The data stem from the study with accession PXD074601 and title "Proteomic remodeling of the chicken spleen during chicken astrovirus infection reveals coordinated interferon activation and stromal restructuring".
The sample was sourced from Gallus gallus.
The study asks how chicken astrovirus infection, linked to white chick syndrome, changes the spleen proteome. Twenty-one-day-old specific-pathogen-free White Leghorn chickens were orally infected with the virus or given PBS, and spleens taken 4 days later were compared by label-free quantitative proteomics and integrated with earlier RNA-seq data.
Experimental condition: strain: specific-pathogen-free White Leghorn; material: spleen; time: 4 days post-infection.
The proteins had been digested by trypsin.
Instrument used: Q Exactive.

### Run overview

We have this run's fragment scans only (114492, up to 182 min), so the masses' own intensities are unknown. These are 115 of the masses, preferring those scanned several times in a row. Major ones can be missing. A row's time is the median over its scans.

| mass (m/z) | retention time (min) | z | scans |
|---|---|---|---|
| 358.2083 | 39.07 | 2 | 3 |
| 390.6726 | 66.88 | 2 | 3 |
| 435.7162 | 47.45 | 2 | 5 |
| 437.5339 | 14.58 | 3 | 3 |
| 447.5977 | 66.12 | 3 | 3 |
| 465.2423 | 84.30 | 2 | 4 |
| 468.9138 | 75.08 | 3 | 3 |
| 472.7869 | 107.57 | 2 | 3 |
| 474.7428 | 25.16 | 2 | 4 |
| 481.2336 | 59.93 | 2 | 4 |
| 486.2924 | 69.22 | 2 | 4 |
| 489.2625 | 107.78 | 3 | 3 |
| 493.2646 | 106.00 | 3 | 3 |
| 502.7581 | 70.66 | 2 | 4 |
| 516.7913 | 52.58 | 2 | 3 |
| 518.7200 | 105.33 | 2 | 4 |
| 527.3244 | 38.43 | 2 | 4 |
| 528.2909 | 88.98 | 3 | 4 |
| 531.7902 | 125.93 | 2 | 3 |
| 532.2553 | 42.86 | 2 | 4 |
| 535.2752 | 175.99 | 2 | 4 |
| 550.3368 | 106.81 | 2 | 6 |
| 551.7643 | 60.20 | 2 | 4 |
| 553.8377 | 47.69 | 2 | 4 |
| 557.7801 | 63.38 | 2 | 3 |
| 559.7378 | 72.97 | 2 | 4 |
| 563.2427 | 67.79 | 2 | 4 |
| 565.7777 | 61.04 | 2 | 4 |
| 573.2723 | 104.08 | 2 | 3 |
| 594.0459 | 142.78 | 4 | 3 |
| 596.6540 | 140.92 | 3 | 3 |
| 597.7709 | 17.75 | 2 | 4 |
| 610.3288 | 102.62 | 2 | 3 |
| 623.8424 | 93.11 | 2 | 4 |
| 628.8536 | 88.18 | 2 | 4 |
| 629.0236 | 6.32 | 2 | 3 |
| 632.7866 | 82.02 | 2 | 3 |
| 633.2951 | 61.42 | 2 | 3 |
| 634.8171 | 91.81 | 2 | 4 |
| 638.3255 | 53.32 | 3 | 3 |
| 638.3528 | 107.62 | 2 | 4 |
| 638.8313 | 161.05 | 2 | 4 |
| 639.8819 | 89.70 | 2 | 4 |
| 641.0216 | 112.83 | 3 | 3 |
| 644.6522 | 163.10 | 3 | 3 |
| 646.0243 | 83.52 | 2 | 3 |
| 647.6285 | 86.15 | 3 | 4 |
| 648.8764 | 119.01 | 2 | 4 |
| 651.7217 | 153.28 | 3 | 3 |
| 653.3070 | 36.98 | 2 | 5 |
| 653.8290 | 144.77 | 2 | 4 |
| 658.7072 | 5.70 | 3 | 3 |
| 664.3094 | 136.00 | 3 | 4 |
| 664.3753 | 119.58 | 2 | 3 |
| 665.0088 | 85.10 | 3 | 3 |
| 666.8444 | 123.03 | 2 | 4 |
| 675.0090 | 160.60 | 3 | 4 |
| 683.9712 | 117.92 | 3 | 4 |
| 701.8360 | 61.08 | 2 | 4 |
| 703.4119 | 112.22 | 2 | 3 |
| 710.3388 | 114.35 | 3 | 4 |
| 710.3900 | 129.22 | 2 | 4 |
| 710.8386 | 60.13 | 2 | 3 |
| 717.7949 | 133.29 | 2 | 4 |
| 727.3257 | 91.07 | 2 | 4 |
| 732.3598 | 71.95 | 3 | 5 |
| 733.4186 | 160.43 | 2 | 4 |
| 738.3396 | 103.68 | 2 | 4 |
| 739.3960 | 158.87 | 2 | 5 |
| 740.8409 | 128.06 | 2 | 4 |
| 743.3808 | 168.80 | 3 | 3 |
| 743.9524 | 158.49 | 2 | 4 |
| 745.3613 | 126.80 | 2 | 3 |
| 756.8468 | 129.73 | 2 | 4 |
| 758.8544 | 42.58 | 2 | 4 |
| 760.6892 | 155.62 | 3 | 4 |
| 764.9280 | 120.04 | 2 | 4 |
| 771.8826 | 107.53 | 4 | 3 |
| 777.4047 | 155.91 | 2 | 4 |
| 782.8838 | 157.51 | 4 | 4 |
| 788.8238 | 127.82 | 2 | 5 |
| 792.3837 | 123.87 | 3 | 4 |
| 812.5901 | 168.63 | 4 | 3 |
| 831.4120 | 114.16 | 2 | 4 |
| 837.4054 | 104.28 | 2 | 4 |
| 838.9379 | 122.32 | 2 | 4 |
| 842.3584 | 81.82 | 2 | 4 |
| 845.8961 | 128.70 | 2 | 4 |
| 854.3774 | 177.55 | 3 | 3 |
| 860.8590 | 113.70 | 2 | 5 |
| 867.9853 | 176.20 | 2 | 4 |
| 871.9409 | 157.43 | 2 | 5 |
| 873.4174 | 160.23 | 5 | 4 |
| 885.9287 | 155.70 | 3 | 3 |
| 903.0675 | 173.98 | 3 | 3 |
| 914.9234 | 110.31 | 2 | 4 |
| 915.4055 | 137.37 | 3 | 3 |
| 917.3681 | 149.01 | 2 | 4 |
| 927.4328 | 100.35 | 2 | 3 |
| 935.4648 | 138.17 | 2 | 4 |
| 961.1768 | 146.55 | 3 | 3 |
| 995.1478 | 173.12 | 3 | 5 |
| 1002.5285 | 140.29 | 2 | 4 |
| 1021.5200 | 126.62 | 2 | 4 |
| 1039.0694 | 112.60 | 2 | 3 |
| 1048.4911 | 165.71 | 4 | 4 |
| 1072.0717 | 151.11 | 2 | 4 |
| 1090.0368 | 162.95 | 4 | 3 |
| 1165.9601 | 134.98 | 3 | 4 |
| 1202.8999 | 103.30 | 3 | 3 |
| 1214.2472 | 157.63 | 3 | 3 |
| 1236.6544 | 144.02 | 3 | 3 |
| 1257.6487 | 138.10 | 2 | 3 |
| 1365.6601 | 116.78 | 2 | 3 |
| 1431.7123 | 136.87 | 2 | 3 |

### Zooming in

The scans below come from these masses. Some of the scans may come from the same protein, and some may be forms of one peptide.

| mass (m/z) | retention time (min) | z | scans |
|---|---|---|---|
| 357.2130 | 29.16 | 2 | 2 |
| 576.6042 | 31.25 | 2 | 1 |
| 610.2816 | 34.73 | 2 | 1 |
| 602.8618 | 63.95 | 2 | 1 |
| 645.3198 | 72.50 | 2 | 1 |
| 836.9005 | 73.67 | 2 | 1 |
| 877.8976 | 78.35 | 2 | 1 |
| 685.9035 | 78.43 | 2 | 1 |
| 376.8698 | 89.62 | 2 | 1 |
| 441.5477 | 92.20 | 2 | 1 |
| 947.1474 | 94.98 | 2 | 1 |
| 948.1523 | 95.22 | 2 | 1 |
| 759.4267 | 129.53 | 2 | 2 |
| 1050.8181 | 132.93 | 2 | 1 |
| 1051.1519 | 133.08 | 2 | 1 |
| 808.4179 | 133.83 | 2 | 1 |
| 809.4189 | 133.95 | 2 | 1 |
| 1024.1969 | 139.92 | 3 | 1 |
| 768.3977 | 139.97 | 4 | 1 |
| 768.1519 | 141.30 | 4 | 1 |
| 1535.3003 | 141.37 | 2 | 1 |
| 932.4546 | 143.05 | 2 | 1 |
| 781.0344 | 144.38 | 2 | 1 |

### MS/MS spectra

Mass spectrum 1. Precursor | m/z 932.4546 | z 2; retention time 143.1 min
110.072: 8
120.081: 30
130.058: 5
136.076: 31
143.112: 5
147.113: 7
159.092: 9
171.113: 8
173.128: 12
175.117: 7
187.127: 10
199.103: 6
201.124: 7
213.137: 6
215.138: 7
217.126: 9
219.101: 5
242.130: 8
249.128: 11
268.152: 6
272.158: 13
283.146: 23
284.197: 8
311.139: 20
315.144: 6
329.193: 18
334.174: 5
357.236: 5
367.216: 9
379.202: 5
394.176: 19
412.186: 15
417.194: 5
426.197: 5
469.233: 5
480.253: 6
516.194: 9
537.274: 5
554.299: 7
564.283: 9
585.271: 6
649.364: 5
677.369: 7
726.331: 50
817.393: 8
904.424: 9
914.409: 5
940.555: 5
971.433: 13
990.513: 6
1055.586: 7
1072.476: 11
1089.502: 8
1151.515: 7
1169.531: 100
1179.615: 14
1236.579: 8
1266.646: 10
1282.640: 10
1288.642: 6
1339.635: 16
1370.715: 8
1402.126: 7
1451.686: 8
Sequence: YFTLGLPTGSTPLGC[Methylthio]YK, firm, 99%
Protein: Glucosamine-6-phosphate isomerase (GNPDA2, A0A8V0YNF2)
Identified fragments:
y1	147.113
y4	516.194
y6	726.331
y8	914.409
y9	971.433
y10	1072.476
y11	1169.531
y11 2+	585.271
y13	1339.635
b2	311.139
b3	412.186
y11-H2O	1151.515
b3-H2O	394.176
b5-H2O	564.283
b6-H2O	677.369
a2	283.146
internal LG	171.113
internal TL	215.138
internal TLG	272.158
internal LGL	284.197
F immonium	120.081
Y immonium	136.076

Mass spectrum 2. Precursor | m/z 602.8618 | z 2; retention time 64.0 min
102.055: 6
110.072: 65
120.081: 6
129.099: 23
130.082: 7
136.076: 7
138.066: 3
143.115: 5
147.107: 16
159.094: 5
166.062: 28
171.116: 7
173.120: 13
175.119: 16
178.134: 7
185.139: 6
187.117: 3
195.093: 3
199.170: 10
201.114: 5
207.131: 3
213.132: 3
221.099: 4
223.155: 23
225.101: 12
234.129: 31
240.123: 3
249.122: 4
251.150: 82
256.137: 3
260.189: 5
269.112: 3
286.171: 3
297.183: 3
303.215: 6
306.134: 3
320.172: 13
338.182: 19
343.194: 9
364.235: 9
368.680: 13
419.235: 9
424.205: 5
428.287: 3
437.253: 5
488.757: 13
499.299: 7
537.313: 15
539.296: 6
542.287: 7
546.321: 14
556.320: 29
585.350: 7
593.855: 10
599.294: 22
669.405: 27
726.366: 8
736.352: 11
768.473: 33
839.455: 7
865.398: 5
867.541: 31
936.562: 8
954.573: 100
Sequence: LHSVVIGPGLGR, firm, 99%
Protein: ATP-dependent (S)-NAD(P)H-hydrate dehydratase (NAXD, A0A8V0YHG3)
Identified fragments:
y1	175.119
y5	499.299
y6	556.320
y7	669.405
y8	768.473
y9	867.541
y10	954.573
y11 2+	546.321
b2	251.150
b3	338.182
b4	437.253
y6-NH3	539.296
y10-H2O	936.562
y11-H2O 2+	537.313
b3-H2O	320.172
a2	223.155
prec-H2O 2+	593.855
H immonium	110.072

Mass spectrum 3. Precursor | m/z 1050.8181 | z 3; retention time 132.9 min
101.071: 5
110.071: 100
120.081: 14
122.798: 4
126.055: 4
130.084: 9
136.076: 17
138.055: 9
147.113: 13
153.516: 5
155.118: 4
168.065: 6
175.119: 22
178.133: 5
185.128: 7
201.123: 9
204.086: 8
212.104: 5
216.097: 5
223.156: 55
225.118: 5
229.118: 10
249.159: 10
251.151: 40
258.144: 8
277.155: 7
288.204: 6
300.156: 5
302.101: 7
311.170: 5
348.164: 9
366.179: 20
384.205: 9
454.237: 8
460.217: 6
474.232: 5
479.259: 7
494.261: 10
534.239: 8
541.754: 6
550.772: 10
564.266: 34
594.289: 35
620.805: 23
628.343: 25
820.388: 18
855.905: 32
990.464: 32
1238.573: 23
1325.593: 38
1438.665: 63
Sequence: HIDIDPNNAHILDGNAPDLQVEC[Methylthio]DAFEK as its M+1 isotope, good, 90%
Protein: Glucosamine-6-phosphate isomerase (GNPDA2, A0A8V0YNF2)
Identified fragments:
y1	147.113
y4	494.261
b2	251.151
b3	366.179
b4	479.259
b5	594.289
b8 2+	460.217
b9	990.464
b10 2+	564.266
b11 2+	620.805
b15 2+	820.388
b16 2+	855.905
y1-NH3	130.084
y2-H2O	258.144
b3-H2O	348.164
a2	223.156
internal ID-CO	201.123
internal PN	212.104
internal ID	229.118
internal PNNAH	534.239
Q immonium	101.071
H immonium	110.071
F immonium	120.081

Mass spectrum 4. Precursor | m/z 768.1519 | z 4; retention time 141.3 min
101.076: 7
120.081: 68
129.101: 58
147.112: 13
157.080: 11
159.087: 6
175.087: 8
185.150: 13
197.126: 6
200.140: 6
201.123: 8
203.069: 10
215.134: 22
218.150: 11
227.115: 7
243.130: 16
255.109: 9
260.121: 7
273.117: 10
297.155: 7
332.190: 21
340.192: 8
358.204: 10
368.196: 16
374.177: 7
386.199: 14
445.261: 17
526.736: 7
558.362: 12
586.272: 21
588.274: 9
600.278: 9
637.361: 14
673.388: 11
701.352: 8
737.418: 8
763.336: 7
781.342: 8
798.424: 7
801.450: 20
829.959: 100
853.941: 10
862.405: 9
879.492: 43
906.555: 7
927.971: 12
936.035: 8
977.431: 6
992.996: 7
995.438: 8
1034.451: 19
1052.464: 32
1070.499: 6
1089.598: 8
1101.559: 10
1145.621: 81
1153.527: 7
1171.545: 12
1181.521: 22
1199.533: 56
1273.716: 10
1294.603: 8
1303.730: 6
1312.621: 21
Sequence: ELASQHDVDGFLVGGASLKPEFVDIINAK, firm, 99%
Protein: Triosephosphate isomerase (TPI1, P00940)
Identified fragments:
y1	147.112
y2	218.150
y3	332.190
y5	558.362
y6	673.388
y10	1145.621
y11	1273.716
y11 2+	637.361
y13 2+	737.418
y15 2+	801.450
y16 2+	829.959
y17 2+	879.492
y18 2+	936.035
b7	781.342
b9	995.438
b10	1052.464
b10 2+	526.736
b11	1199.533
b12	1312.621
y1-H2O	129.101
y2-H2O	200.140
y2-NH3	201.123
b7-H2O	763.336
b8-H2O	862.405
b9-H2O	977.431
b10-H2O	1034.451
b11-H2O	1181.521
b12-H2O	1294.603
a11	1171.545
internal GGAS	273.117
internal PEFVDI	701.352
F immonium	120.081

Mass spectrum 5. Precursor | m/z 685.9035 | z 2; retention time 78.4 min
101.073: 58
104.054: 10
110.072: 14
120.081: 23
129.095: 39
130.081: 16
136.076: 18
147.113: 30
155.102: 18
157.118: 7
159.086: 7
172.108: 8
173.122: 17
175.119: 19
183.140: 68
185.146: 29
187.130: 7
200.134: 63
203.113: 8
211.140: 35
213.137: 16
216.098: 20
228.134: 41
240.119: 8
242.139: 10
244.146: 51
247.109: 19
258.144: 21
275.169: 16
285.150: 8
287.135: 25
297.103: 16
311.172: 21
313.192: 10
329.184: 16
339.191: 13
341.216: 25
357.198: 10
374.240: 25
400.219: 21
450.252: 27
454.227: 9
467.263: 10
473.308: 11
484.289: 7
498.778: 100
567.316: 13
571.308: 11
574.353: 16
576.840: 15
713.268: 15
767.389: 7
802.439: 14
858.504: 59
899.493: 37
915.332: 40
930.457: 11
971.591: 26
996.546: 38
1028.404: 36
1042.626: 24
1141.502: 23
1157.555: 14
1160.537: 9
Sequence: LSQALGNLTVVQK, firm, 99%
Protein: ATP-dependent (S)-NAD(P)H-hydrate dehydratase (NAXD, A0A8V0YHG3)
Identified fragments:
y1	147.113
y2	275.169
y3	374.240
y4	473.308
y5	574.353
y8	858.504
y9	971.591
y10	1042.626
b3	329.184
b4	400.219
y2-NH3	258.144
y11-H2O 2+	576.840
b3-H2O	311.172
internal SQA	287.135

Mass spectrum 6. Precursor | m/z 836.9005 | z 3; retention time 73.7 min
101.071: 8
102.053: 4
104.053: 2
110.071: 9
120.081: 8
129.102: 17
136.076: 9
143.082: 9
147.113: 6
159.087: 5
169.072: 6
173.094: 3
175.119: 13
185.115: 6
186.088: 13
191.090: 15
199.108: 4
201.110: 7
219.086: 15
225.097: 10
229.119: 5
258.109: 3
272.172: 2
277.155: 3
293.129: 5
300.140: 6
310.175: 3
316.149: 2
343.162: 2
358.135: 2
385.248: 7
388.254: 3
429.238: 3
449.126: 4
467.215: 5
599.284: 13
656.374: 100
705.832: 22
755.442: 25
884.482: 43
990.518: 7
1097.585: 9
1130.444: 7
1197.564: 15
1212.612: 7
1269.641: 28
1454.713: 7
Sequence: not identified

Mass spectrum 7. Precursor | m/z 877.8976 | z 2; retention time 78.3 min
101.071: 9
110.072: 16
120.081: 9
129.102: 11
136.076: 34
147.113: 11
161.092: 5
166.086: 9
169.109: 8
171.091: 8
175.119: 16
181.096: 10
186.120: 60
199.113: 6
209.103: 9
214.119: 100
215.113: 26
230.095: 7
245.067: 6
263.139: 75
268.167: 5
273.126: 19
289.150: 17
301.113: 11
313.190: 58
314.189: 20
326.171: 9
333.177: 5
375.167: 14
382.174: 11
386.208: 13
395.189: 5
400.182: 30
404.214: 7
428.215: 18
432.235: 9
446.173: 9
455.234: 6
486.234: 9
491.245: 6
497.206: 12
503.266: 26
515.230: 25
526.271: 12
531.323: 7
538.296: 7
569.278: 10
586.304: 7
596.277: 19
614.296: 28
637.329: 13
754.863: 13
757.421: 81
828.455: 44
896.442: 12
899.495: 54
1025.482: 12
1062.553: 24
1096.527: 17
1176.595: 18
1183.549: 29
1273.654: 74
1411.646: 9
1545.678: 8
Sequence: TSC[Methylthio]GSPNYAAPEVISGR, firm, 99%
Protein: 5'-AMP-activated protein kinase catalytic subunit alpha-2 (PRKAA2, A0A8V1ABF3)
Identified fragments:
y1	175.119
y5	531.323
y7	757.421
y8	828.455
y9	899.495
y10	1062.553
y11	1176.595
y12	1273.654
y12 2+	637.329
y2-NH3	215.113
a2	161.092
internal PEV	326.171
internal PNY	375.167
internal PNYAAP	614.296
Y immonium	136.076

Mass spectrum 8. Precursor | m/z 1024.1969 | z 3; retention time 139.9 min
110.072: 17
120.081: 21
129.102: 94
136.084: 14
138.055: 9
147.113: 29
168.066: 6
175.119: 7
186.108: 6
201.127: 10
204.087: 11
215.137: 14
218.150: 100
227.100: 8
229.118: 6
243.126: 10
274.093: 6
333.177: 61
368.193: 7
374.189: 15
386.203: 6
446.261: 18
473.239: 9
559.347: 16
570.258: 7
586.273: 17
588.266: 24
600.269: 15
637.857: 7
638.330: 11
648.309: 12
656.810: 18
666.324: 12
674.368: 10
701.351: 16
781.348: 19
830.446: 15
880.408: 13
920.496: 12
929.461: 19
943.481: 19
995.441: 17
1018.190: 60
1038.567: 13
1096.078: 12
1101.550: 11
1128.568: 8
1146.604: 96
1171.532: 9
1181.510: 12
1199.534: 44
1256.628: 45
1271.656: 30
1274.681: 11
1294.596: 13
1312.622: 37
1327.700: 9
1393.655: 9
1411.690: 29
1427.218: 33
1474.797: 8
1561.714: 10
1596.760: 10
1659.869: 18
Relative to scan 4, the neutral mass is about 0.99 Da heavier. Recurring here: scan 4's b7, b9, b11, b12, y1 and y2. Shifted by that mass: scan 4's y3 to 333.177, y5 to 559.347, y6 to 674.368, y10 to 1146.604, y11 to 1274.681.
Sequence: ELASQHDVDGFLVGGASLKPEFVDIIN[Deamidated]AK, firm, 99%
Protein: Triosephosphate isomerase (TPI1, P00940)
Identified fragments:
y1	147.113
y2	218.150
y3	333.177
y4	446.261
y5	559.347
y6	674.368
y8	920.496
y10	1146.604
y11	1274.681
y11 2+	637.857
y13	1474.797
y16	1659.869
y16 2+	830.446
y20 2+	1038.567
y21 2+	1096.078
y24 2+	1271.656
y27 3+	943.481
b6	666.324
b7	781.348
b8	880.408
b9	995.441
b11	1199.534
b11 2+	600.269
b12	1312.622
b12 2+	656.810
b13	1411.690
b16	1596.760
b24 2+	1256.628
b27 2+	1427.218
y1-H2O	129.102
y2-NH3	201.127
b6-H2O	648.309
b11-H2O	1181.510
b12-H2O	1294.596
b13-H2O	1393.655
a2	215.137
a6	638.330
a11	1171.532
prec-H2O 3+	1018.190
internal PE	227.100
internal DI	229.118
internal PEFV	473.239
internal PEFVD	588.266
internal PEFVDI	701.351
H immonium	110.072
F immonium	120.081

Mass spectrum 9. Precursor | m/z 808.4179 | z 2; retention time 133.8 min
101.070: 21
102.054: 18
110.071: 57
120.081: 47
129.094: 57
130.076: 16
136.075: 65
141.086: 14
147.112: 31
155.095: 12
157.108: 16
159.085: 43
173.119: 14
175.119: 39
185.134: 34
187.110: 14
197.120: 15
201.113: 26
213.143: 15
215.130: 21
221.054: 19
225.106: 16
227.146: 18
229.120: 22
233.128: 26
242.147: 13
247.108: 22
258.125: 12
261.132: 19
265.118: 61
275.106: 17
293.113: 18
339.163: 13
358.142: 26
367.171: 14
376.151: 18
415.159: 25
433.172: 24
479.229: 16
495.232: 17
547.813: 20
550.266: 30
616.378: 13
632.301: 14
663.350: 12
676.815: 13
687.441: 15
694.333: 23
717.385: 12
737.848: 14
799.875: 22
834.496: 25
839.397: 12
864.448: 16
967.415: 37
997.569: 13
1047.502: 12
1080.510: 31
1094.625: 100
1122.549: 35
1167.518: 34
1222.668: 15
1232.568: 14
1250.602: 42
Sequence: EYTGAPYFAAITALK, good, 90%
Protein: ATP-dependent (S)-NAD(P)H-hydrate dehydratase (NAXD, A0A8V0YHG3)
Identified fragments:
y1	147.112
y7	687.441
y8	834.496
y9	997.569
y10	1094.625
y10 2+	547.813
y12	1222.668
b2	293.113
b2-H2O	275.106
b3-H2O	376.151
b4-H2O	433.172
a1	102.054
a2	265.118
internal APYF	479.229
internal PYFAA	550.266
internal PYFAAI	663.350
F immonium	120.081
Y immonium	136.075

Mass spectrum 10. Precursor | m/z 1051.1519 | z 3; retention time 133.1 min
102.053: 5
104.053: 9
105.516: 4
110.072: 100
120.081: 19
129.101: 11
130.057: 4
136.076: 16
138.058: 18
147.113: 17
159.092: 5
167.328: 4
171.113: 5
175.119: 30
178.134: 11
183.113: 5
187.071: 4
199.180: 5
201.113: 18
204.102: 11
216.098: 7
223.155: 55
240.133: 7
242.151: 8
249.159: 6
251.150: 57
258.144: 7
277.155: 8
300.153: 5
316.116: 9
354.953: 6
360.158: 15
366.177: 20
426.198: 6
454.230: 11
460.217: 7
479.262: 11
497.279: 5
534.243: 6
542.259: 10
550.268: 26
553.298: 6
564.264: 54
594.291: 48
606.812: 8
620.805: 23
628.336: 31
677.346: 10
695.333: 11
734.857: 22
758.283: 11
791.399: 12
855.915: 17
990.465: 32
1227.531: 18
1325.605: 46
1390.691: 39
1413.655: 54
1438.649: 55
Sequence: HIDIDPNNAHILDGNAPDLQVEC[Methylthio]DAFEK as its M+2 isotope, firm, 99%
Protein: Glucosamine-6-phosphate isomerase (GNPDA2, A0A8V0YNF2)
Identified fragments:
y1	147.113
y6	758.283
y10	1227.531
b2	251.150
b3	366.177
b4	479.262
b4 2+	240.133
b5	594.291
b8 2+	460.217
b9	990.465
b10 2+	564.264
b11 2+	620.805
b12 2+	677.346
b13 2+	734.857
b16 2+	855.915
y1-H2O	129.101
y2-H2O	258.144
a2	223.155
internal DA	187.071
internal LQ	242.151
internal PDLQ	454.230
internal PNNAH	534.243
internal PDLQV	553.298
E immonium	102.053
H immonium	110.072
F immonium	120.081

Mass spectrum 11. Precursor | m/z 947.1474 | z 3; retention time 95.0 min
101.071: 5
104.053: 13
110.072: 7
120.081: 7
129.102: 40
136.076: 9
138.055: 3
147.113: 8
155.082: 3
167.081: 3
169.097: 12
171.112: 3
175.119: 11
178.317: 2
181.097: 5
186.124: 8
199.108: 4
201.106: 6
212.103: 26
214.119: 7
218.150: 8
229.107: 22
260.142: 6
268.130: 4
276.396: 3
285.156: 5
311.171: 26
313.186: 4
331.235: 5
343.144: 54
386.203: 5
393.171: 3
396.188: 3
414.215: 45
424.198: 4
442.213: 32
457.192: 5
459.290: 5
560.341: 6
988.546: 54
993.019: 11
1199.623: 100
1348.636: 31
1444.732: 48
Sequence: MPNVPSTQPAIMKPTEEPPAYTQIAK, good, 90%
Protein: Secretory carrier-associated membrane protein (SCAMP1, A0A8V0YF89)
Identified fragments:
y1	147.113
y2	218.150
y3	331.235
y4	459.290
y5	560.341
y9	988.546
y13	1444.732
y18 2+	993.019
y22 2+	1199.623
b3	343.144
b4	442.213
y1-H2O	129.102
b4-H2O	424.198
a2	201.106
a4	414.215
internal PA	169.097
internal PT-CO	171.112
internal PT-H2O	181.097
internal NV-CO	186.124
internal PT	199.108
internal PN	212.103
internal NV	214.119
internal MK	260.142
internal PNV	311.171
internal QIA	313.186
internal PTEE	457.192
Q immonium	101.071
M immonium	104.053
Y immonium	136.076

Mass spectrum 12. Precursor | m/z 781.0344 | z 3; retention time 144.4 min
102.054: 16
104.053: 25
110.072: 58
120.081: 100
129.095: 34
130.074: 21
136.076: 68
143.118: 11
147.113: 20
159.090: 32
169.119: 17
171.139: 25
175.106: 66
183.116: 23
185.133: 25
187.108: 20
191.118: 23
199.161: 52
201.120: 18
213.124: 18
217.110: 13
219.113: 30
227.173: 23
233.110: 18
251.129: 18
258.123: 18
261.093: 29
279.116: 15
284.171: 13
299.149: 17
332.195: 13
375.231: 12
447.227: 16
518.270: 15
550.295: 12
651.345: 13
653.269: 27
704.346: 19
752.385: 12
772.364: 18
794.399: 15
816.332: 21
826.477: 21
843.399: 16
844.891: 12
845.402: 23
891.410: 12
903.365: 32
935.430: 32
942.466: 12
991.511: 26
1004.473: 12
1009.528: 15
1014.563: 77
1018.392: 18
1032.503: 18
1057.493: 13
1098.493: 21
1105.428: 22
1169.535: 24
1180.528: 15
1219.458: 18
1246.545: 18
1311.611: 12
Sequence: [Acetyl]-SGLLHTTLSGLNSDSYC[Methylthio]EISR, firm, 99%
Protein: Nuclear cap-binding protein subunit 2 (NCBP2, Q5ZKR5)
Identified fragments:
y3	375.231
y5	653.269
y6	816.332
y7	903.365
y8	1018.392
y9	1105.428
y10	1219.458
b5	550.295
b6	651.345
b7	752.385
b10	1009.528
b16 2+	844.891
b10-H2O	991.511
a1	102.054
H immonium	110.072
Y immonium	136.076

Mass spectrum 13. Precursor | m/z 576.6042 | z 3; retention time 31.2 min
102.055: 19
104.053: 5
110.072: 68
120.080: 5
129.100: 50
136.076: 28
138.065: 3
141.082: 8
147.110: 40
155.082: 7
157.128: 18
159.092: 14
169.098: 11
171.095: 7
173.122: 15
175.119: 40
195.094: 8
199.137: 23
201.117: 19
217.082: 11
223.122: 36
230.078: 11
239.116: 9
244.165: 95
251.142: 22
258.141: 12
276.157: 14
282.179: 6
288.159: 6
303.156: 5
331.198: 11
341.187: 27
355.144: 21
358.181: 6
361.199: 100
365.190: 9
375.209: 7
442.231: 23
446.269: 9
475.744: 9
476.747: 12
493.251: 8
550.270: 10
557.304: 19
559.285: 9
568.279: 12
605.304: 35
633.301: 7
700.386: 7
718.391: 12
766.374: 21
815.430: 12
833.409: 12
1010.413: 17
Sequence: HLNQGTDEDIYTHGK, firm, 99%
Protein: Beta-galactoside alpha-2,6-sialyltransferase 1 (ST6GAL1, Q92182)
Identified fragments:
y1	147.110
y3	341.187
y4	442.231
y5	605.304
y5 2+	303.156
y6	718.391
y7	833.409
b3	365.190
b4	493.251
b5	550.270
b9	1010.413
y6-H2O	700.386
b6-H2O	633.301
E immonium	102.055
H immonium	110.072
Y immonium	136.076

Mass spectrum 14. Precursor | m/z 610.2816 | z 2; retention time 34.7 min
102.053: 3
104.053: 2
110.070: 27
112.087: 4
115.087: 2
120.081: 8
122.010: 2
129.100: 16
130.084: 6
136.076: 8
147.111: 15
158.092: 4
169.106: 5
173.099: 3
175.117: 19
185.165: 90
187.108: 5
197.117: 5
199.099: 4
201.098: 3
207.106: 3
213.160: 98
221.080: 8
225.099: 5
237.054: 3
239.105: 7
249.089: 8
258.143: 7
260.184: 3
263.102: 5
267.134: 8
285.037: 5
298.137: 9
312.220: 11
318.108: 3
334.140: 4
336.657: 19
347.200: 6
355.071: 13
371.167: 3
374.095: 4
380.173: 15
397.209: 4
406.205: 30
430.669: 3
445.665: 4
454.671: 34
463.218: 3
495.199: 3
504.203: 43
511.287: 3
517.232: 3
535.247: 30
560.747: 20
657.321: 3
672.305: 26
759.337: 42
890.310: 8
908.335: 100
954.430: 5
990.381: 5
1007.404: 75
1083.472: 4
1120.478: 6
Sequence: VLVC[Methylthio]SHEGSSR, firm, 99%
Protein: ATP-dependent (S)-NAD(P)H-hydrate dehydratase (NAXD, A0A8V0YHG3)
Identified fragments:
y1	175.117
y4	406.205
y5	535.247
y6	672.305
y6 2+	336.657
y7	759.337
y7 2+	380.173
y8	908.335
y8 2+	454.671
y9	1007.404
y9 2+	504.203
y10	1120.478
y10 2+	560.747
b2	213.160
y1-NH3	158.092
y5-H2O	517.232
y7-H2O 2+	371.167
y8-H2O 2+	445.665
y9-NH3	990.381
y9-H2O 2+	495.199
a2	185.165
internal SH	225.099
internal C[Methylthio]SH	374.095
H immonium	110.070
R-NH3 immonium	112.087

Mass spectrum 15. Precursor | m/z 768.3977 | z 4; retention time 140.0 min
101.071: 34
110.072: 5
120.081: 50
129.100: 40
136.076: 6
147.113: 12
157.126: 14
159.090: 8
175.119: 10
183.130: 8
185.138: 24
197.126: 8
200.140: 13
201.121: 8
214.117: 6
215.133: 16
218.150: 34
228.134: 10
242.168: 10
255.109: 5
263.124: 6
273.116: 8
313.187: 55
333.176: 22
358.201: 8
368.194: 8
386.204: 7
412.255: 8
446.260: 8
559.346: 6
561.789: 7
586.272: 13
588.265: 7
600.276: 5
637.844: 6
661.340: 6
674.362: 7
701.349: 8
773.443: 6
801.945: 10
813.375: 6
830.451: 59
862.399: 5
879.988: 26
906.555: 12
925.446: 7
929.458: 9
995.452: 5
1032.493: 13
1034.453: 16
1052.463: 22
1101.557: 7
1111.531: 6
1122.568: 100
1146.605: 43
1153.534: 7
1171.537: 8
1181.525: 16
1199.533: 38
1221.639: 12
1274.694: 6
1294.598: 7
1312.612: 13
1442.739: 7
Same neutral mass as scan 8, in a different charge state and at about the same time. Recurring here: that scan's y3, y4, y5, y6, y10, y11, y11 2+ and y16 2+.
Sequence: ELASQHDVDGFLVGGASLKPEFVDIIN[Deamidated]AK, firm, 99%
Protein: Triosephosphate isomerase (TPI1, P00940)
Identified fragments:
y1	147.113
y2	218.150
y3	333.176
y4	446.260
y5	559.346
y6	674.362
y7	773.443
y10	1146.605
y11	1274.694
y11 2+	637.844
y15 2+	801.945
y16 2+	830.451
y17 2+	879.988
b9	995.452
b10	1052.463
b11	1199.533
b11 2+	600.276
b12	1312.612
y2-H2O	200.140
y2-NH3	201.121
b8-H2O	862.399
b10-H2O	1034.453
b11-H2O	1181.525
b12-H2O	1294.598
a11	1171.537
internal VGG	214.117
internal PEFVD	588.265
internal PEFVDI	701.349
Q immonium	101.071
H immonium	110.072
F immonium	120.081

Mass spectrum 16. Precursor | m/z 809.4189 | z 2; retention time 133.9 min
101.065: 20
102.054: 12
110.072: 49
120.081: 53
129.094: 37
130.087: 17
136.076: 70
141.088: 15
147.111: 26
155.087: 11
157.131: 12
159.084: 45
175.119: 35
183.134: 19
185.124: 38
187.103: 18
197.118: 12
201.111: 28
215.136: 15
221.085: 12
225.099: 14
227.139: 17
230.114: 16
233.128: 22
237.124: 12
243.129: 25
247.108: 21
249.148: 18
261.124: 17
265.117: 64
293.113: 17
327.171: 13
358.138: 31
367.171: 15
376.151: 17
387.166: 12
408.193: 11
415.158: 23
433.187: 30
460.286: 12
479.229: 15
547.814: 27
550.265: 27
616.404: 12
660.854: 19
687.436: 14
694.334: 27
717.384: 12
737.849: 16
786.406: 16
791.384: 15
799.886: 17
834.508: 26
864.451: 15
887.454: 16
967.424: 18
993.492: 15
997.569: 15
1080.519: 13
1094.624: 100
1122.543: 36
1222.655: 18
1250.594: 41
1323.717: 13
Sequence: EYTGAPYFAAITALK as its M+2 isotope, good, 90%
Protein: ATP-dependent (S)-NAD(P)H-hydrate dehydratase (NAXD, A0A8V0YHG3)
Identified fragments:
y1	147.111
y6	616.404
y7	687.436
y8	834.508
y9	997.569
y10	1094.624
y10 2+	547.814
y13	1323.717
b2	293.113
y1-NH3	130.087
b3-H2O	376.151
a1	102.054
a2	265.117
internal TGA	230.114
internal PYF	408.193
internal APYF	479.229
internal PYFAA	550.265
F immonium	120.081
Y immonium	136.076

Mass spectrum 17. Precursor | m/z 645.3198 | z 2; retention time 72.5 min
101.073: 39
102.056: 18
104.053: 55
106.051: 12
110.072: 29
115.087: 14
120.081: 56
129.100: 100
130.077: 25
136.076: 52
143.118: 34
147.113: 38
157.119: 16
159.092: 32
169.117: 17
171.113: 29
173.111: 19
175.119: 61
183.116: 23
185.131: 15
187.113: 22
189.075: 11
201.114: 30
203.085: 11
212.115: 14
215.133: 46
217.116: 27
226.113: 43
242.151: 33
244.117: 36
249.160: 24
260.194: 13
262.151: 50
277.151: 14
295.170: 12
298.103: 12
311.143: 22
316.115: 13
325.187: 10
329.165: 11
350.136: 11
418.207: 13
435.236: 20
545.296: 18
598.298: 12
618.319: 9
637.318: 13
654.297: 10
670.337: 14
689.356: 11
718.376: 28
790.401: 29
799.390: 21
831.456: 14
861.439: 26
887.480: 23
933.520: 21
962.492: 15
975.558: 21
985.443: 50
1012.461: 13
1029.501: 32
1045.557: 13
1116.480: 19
Sequence: EADLATALSENR, good, 90%
Protein: Lamin-L(III) (LMNAL, A0A8V0YZZ4)
Identified fragments:
y1	175.119
y3	418.207
y5	618.319
y6	689.356
y7	790.401
y8	861.439
b3	316.115
b3-H2O	298.103
b7-H2O	654.297
a1	102.056

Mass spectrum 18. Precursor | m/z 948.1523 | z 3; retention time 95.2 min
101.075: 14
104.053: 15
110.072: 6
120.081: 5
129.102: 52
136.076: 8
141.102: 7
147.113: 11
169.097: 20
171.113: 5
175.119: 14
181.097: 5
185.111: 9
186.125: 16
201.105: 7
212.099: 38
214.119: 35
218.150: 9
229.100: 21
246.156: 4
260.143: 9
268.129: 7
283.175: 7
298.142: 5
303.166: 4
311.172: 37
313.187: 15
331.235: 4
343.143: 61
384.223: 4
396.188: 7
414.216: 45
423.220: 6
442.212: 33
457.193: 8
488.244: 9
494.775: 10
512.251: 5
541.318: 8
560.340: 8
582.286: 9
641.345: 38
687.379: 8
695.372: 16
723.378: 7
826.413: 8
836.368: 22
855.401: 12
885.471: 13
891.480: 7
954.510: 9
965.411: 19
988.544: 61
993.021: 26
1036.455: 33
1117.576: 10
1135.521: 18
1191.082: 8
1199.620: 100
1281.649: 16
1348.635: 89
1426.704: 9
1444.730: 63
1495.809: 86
Sequence: MPNVPSTQPAIMKPTEEPPAYTQIAK as its M+3 isotope, firm, 99%
Protein: Secretory carrier-associated membrane protein (SCAMP1, A0A8V0YF89)
Identified fragments:
y1	147.113
y2	218.150
y3	331.235
y5	560.340
y9	988.544
y9 2+	494.775
y13	1444.730
y18 2+	993.021
y22 2+	1199.620
b2	229.100
b3	343.143
b4	442.212
b8	855.401
b22 2+	1191.082
y1-H2O	129.102
a2	201.105
a4	414.216
internal PNV	311.172
internal QIA	313.187
internal PTEE	457.193
internal PAIMK	541.318
internal PSTQPA	582.286
M immonium	104.053
Y immonium	136.076

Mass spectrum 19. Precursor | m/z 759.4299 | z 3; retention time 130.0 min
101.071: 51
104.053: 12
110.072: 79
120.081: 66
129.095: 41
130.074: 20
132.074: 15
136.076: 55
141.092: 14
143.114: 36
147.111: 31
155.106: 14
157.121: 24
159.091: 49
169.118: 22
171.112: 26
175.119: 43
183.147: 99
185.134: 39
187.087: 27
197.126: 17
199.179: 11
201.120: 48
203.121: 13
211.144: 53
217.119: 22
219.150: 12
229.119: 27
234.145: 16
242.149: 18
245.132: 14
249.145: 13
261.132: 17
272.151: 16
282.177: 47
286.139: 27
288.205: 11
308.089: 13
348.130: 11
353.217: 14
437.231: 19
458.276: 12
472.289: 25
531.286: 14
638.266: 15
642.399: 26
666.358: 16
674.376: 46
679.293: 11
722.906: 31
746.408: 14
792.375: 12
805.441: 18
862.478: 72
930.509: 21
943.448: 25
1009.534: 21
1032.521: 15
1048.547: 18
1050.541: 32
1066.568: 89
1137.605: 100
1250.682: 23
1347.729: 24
Sequence: no confident match
Several fragments fit a peptide of similar m/z: AVPLAGFGYGLPISR (2+, m/z 759.43): b2 171.112, y1 175.119, y4 472.289, y8 862.478, y10 1066.568, y11 1137.605, y12 1250.682

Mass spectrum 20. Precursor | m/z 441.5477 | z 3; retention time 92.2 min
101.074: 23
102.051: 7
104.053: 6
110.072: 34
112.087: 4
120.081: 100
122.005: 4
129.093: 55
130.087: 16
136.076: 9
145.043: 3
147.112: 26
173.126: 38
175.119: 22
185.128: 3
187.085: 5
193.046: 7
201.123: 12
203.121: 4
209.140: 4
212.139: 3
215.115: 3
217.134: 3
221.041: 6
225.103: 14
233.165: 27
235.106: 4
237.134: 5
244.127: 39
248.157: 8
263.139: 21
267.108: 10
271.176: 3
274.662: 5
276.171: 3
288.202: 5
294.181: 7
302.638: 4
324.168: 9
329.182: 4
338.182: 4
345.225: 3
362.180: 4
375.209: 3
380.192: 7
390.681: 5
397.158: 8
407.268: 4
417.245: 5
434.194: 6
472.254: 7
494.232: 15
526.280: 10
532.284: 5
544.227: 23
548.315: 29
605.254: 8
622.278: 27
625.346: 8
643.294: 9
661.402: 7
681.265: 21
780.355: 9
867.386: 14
Sequence: VGADLSHVFC[Methylthio]TK, firm, 99%
Protein: ATP-dependent (S)-NAD(P)H-hydrate dehydratase (NAXD, A0A8V0YHG3)
Identified fragments:
y1	147.112
y2	248.157
y3	397.158
y4	544.227
y5	643.294
y6	780.355
y6 2+	390.681
y7	867.386
y7 2+	434.194
y1-NH3	130.087
internal SHV	324.168
internal LSH	338.182
H immonium	110.072
F immonium	120.081

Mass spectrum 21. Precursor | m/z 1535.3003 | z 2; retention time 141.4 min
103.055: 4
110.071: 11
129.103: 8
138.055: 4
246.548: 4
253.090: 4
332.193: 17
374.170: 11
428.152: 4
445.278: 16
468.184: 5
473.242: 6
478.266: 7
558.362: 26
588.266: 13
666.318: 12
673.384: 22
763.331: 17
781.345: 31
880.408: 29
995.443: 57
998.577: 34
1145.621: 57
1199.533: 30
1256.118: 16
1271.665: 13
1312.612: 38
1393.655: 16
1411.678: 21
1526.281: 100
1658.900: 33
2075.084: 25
The same neutral mass as scan 4, at another charge and at about the same time. The peaks in common include scan 4's b7, b9, b11, b12, y3, y5, y6 and y10.
Sequence: ELASQHDVDGFLVGGASLKPEFVDIINAK, good, 90%
Protein: Triosephosphate isomerase (TPI1, P00940)
Identified fragments:
y3	332.193
y4	445.278
y5	558.362
y6	673.384
y10	1145.621
y16	1658.900
b6	666.318
b7	781.345
b8	880.408
b9	995.443
b11	1199.533
b12	1312.612
b13	1411.678
y1-H2O	129.103
b7-H2O	763.331
b13-H2O	1393.655
prec-H2O 2+	1526.281
internal HD	253.090
internal PEF	374.170
internal SQHD	468.184
internal PEFVD	588.266
H immonium	110.071

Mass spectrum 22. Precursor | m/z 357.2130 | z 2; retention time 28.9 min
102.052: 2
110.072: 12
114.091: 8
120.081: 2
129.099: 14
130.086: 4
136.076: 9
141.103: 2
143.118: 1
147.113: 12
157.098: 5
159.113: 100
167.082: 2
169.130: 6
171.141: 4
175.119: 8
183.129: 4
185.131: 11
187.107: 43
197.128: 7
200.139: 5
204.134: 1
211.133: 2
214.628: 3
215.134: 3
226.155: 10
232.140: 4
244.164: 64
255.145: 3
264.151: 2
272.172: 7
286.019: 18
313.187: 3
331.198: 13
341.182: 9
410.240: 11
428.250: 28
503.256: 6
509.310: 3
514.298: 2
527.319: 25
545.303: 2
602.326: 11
Sequence: SVVSPPK, fair, 70%; or SVVPSPK, speculative, 20%
These differ by one swap of neighbours.
Protein: RanBD1 domain-containing protein (A0A8V0YW94), if the peptide is right
Identified fragments (best match):
y1	147.113
y2	244.164
y4	428.250
y4 2+	214.628
y5	527.319
b2	187.107
y1-NH3	130.086
y2-H2O	226.155
y4-H2O	410.240
y5-H2O	509.310
a2	159.113

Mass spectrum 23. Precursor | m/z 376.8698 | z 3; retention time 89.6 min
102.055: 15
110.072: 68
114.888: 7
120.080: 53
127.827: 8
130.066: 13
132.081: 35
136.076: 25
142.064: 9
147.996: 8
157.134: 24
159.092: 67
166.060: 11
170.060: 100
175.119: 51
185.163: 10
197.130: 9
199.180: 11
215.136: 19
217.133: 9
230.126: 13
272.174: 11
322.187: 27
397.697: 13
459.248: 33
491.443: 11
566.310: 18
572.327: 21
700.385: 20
Sequence: no reliable match

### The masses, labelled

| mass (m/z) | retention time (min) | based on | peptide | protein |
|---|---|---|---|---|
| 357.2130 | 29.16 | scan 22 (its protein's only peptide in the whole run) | SVVSPPK (uncertain) | RanBD1 domain-containing protein (A0A8V0YW94), if the peptide is right (rests on one peptide) |
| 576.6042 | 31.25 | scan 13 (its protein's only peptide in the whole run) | HLNQGTDEDIYTHGK | ST6GAL1 (rests on one peptide) |
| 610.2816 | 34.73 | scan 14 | VLVC[Methylthio]SHEGSSR | NAXD |
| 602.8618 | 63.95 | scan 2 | LHSVVIGPGLGR | NAXD |
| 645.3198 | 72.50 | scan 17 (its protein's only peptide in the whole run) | EADLATALSENR | LMNAL (rests on one peptide) |
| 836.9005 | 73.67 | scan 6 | no label | - |
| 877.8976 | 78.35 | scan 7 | TSC[Methylthio]GSPNYAAPEVISGR | PRKAA2 |
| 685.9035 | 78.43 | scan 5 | LSQALGNLTVVQK | NAXD |
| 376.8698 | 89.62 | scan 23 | no label | - |
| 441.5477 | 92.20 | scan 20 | VGADLSHVFC[Methylthio]TK | NAXD |
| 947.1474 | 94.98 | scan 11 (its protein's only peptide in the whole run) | MPNVPSTQPAIMKPTEEPPAYTQIAK | SCAMP1 (rests on one peptide) |
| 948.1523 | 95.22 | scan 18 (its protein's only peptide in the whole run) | MPNVPSTQPAIMKPTEEPPAYTQIAK as its M+3 isotope | SCAMP1 (rests on one peptide) |
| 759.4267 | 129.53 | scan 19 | no label | - |
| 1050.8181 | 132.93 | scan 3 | HIDIDPNNAHILDGNAPDLQVEC[Methylthio]DAFEK as its M+1 isotope | GNPDA2 |
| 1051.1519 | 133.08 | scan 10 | HIDIDPNNAHILDGNAPDLQVEC[Methylthio]DAFEK as its M+2 isotope | GNPDA2 |
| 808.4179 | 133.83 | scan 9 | EYTGAPYFAAITALK | NAXD |
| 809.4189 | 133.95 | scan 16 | EYTGAPYFAAITALK as its M+2 isotope | NAXD |
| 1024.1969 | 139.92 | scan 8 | ELASQHDVDGFLVGGASLKPEFVDIIN[Deamidated]AK | TPI1 |
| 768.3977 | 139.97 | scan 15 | ELASQHDVDGFLVGGASLKPEFVDIIN[Deamidated]AK | TPI1 |
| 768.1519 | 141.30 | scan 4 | ELASQHDVDGFLVGGASLKPEFVDIINAK | TPI1 |
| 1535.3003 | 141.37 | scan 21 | ELASQHDVDGFLVGGASLKPEFVDIINAK | TPI1 |
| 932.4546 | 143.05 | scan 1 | YFTLGLPTGSTPLGC[Methylthio]YK | GNPDA2 |
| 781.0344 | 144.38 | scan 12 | [Acetyl]-SGLLHTTLSGLNSDSYC[Methylthio]EISR | NCBP2 |

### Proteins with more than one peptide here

- Scans 1, 3 and 10: 2 peptides of Glucosamine-6-phosphate isomerase (GNPDA2, A0A8V0YNF2). These scans cover residues 34-50 and 96-123 of its 281 residues.
- Scans 2, 5, 9, 14, 16 and 20: 5 peptides of ATP-dependent (S)-NAD(P)H-hydrate dehydratase (NAXD, A0A8V0YHG3). These scans cover residues 429-455, 490-501, 579-591 and 603-613 of its 692 residues.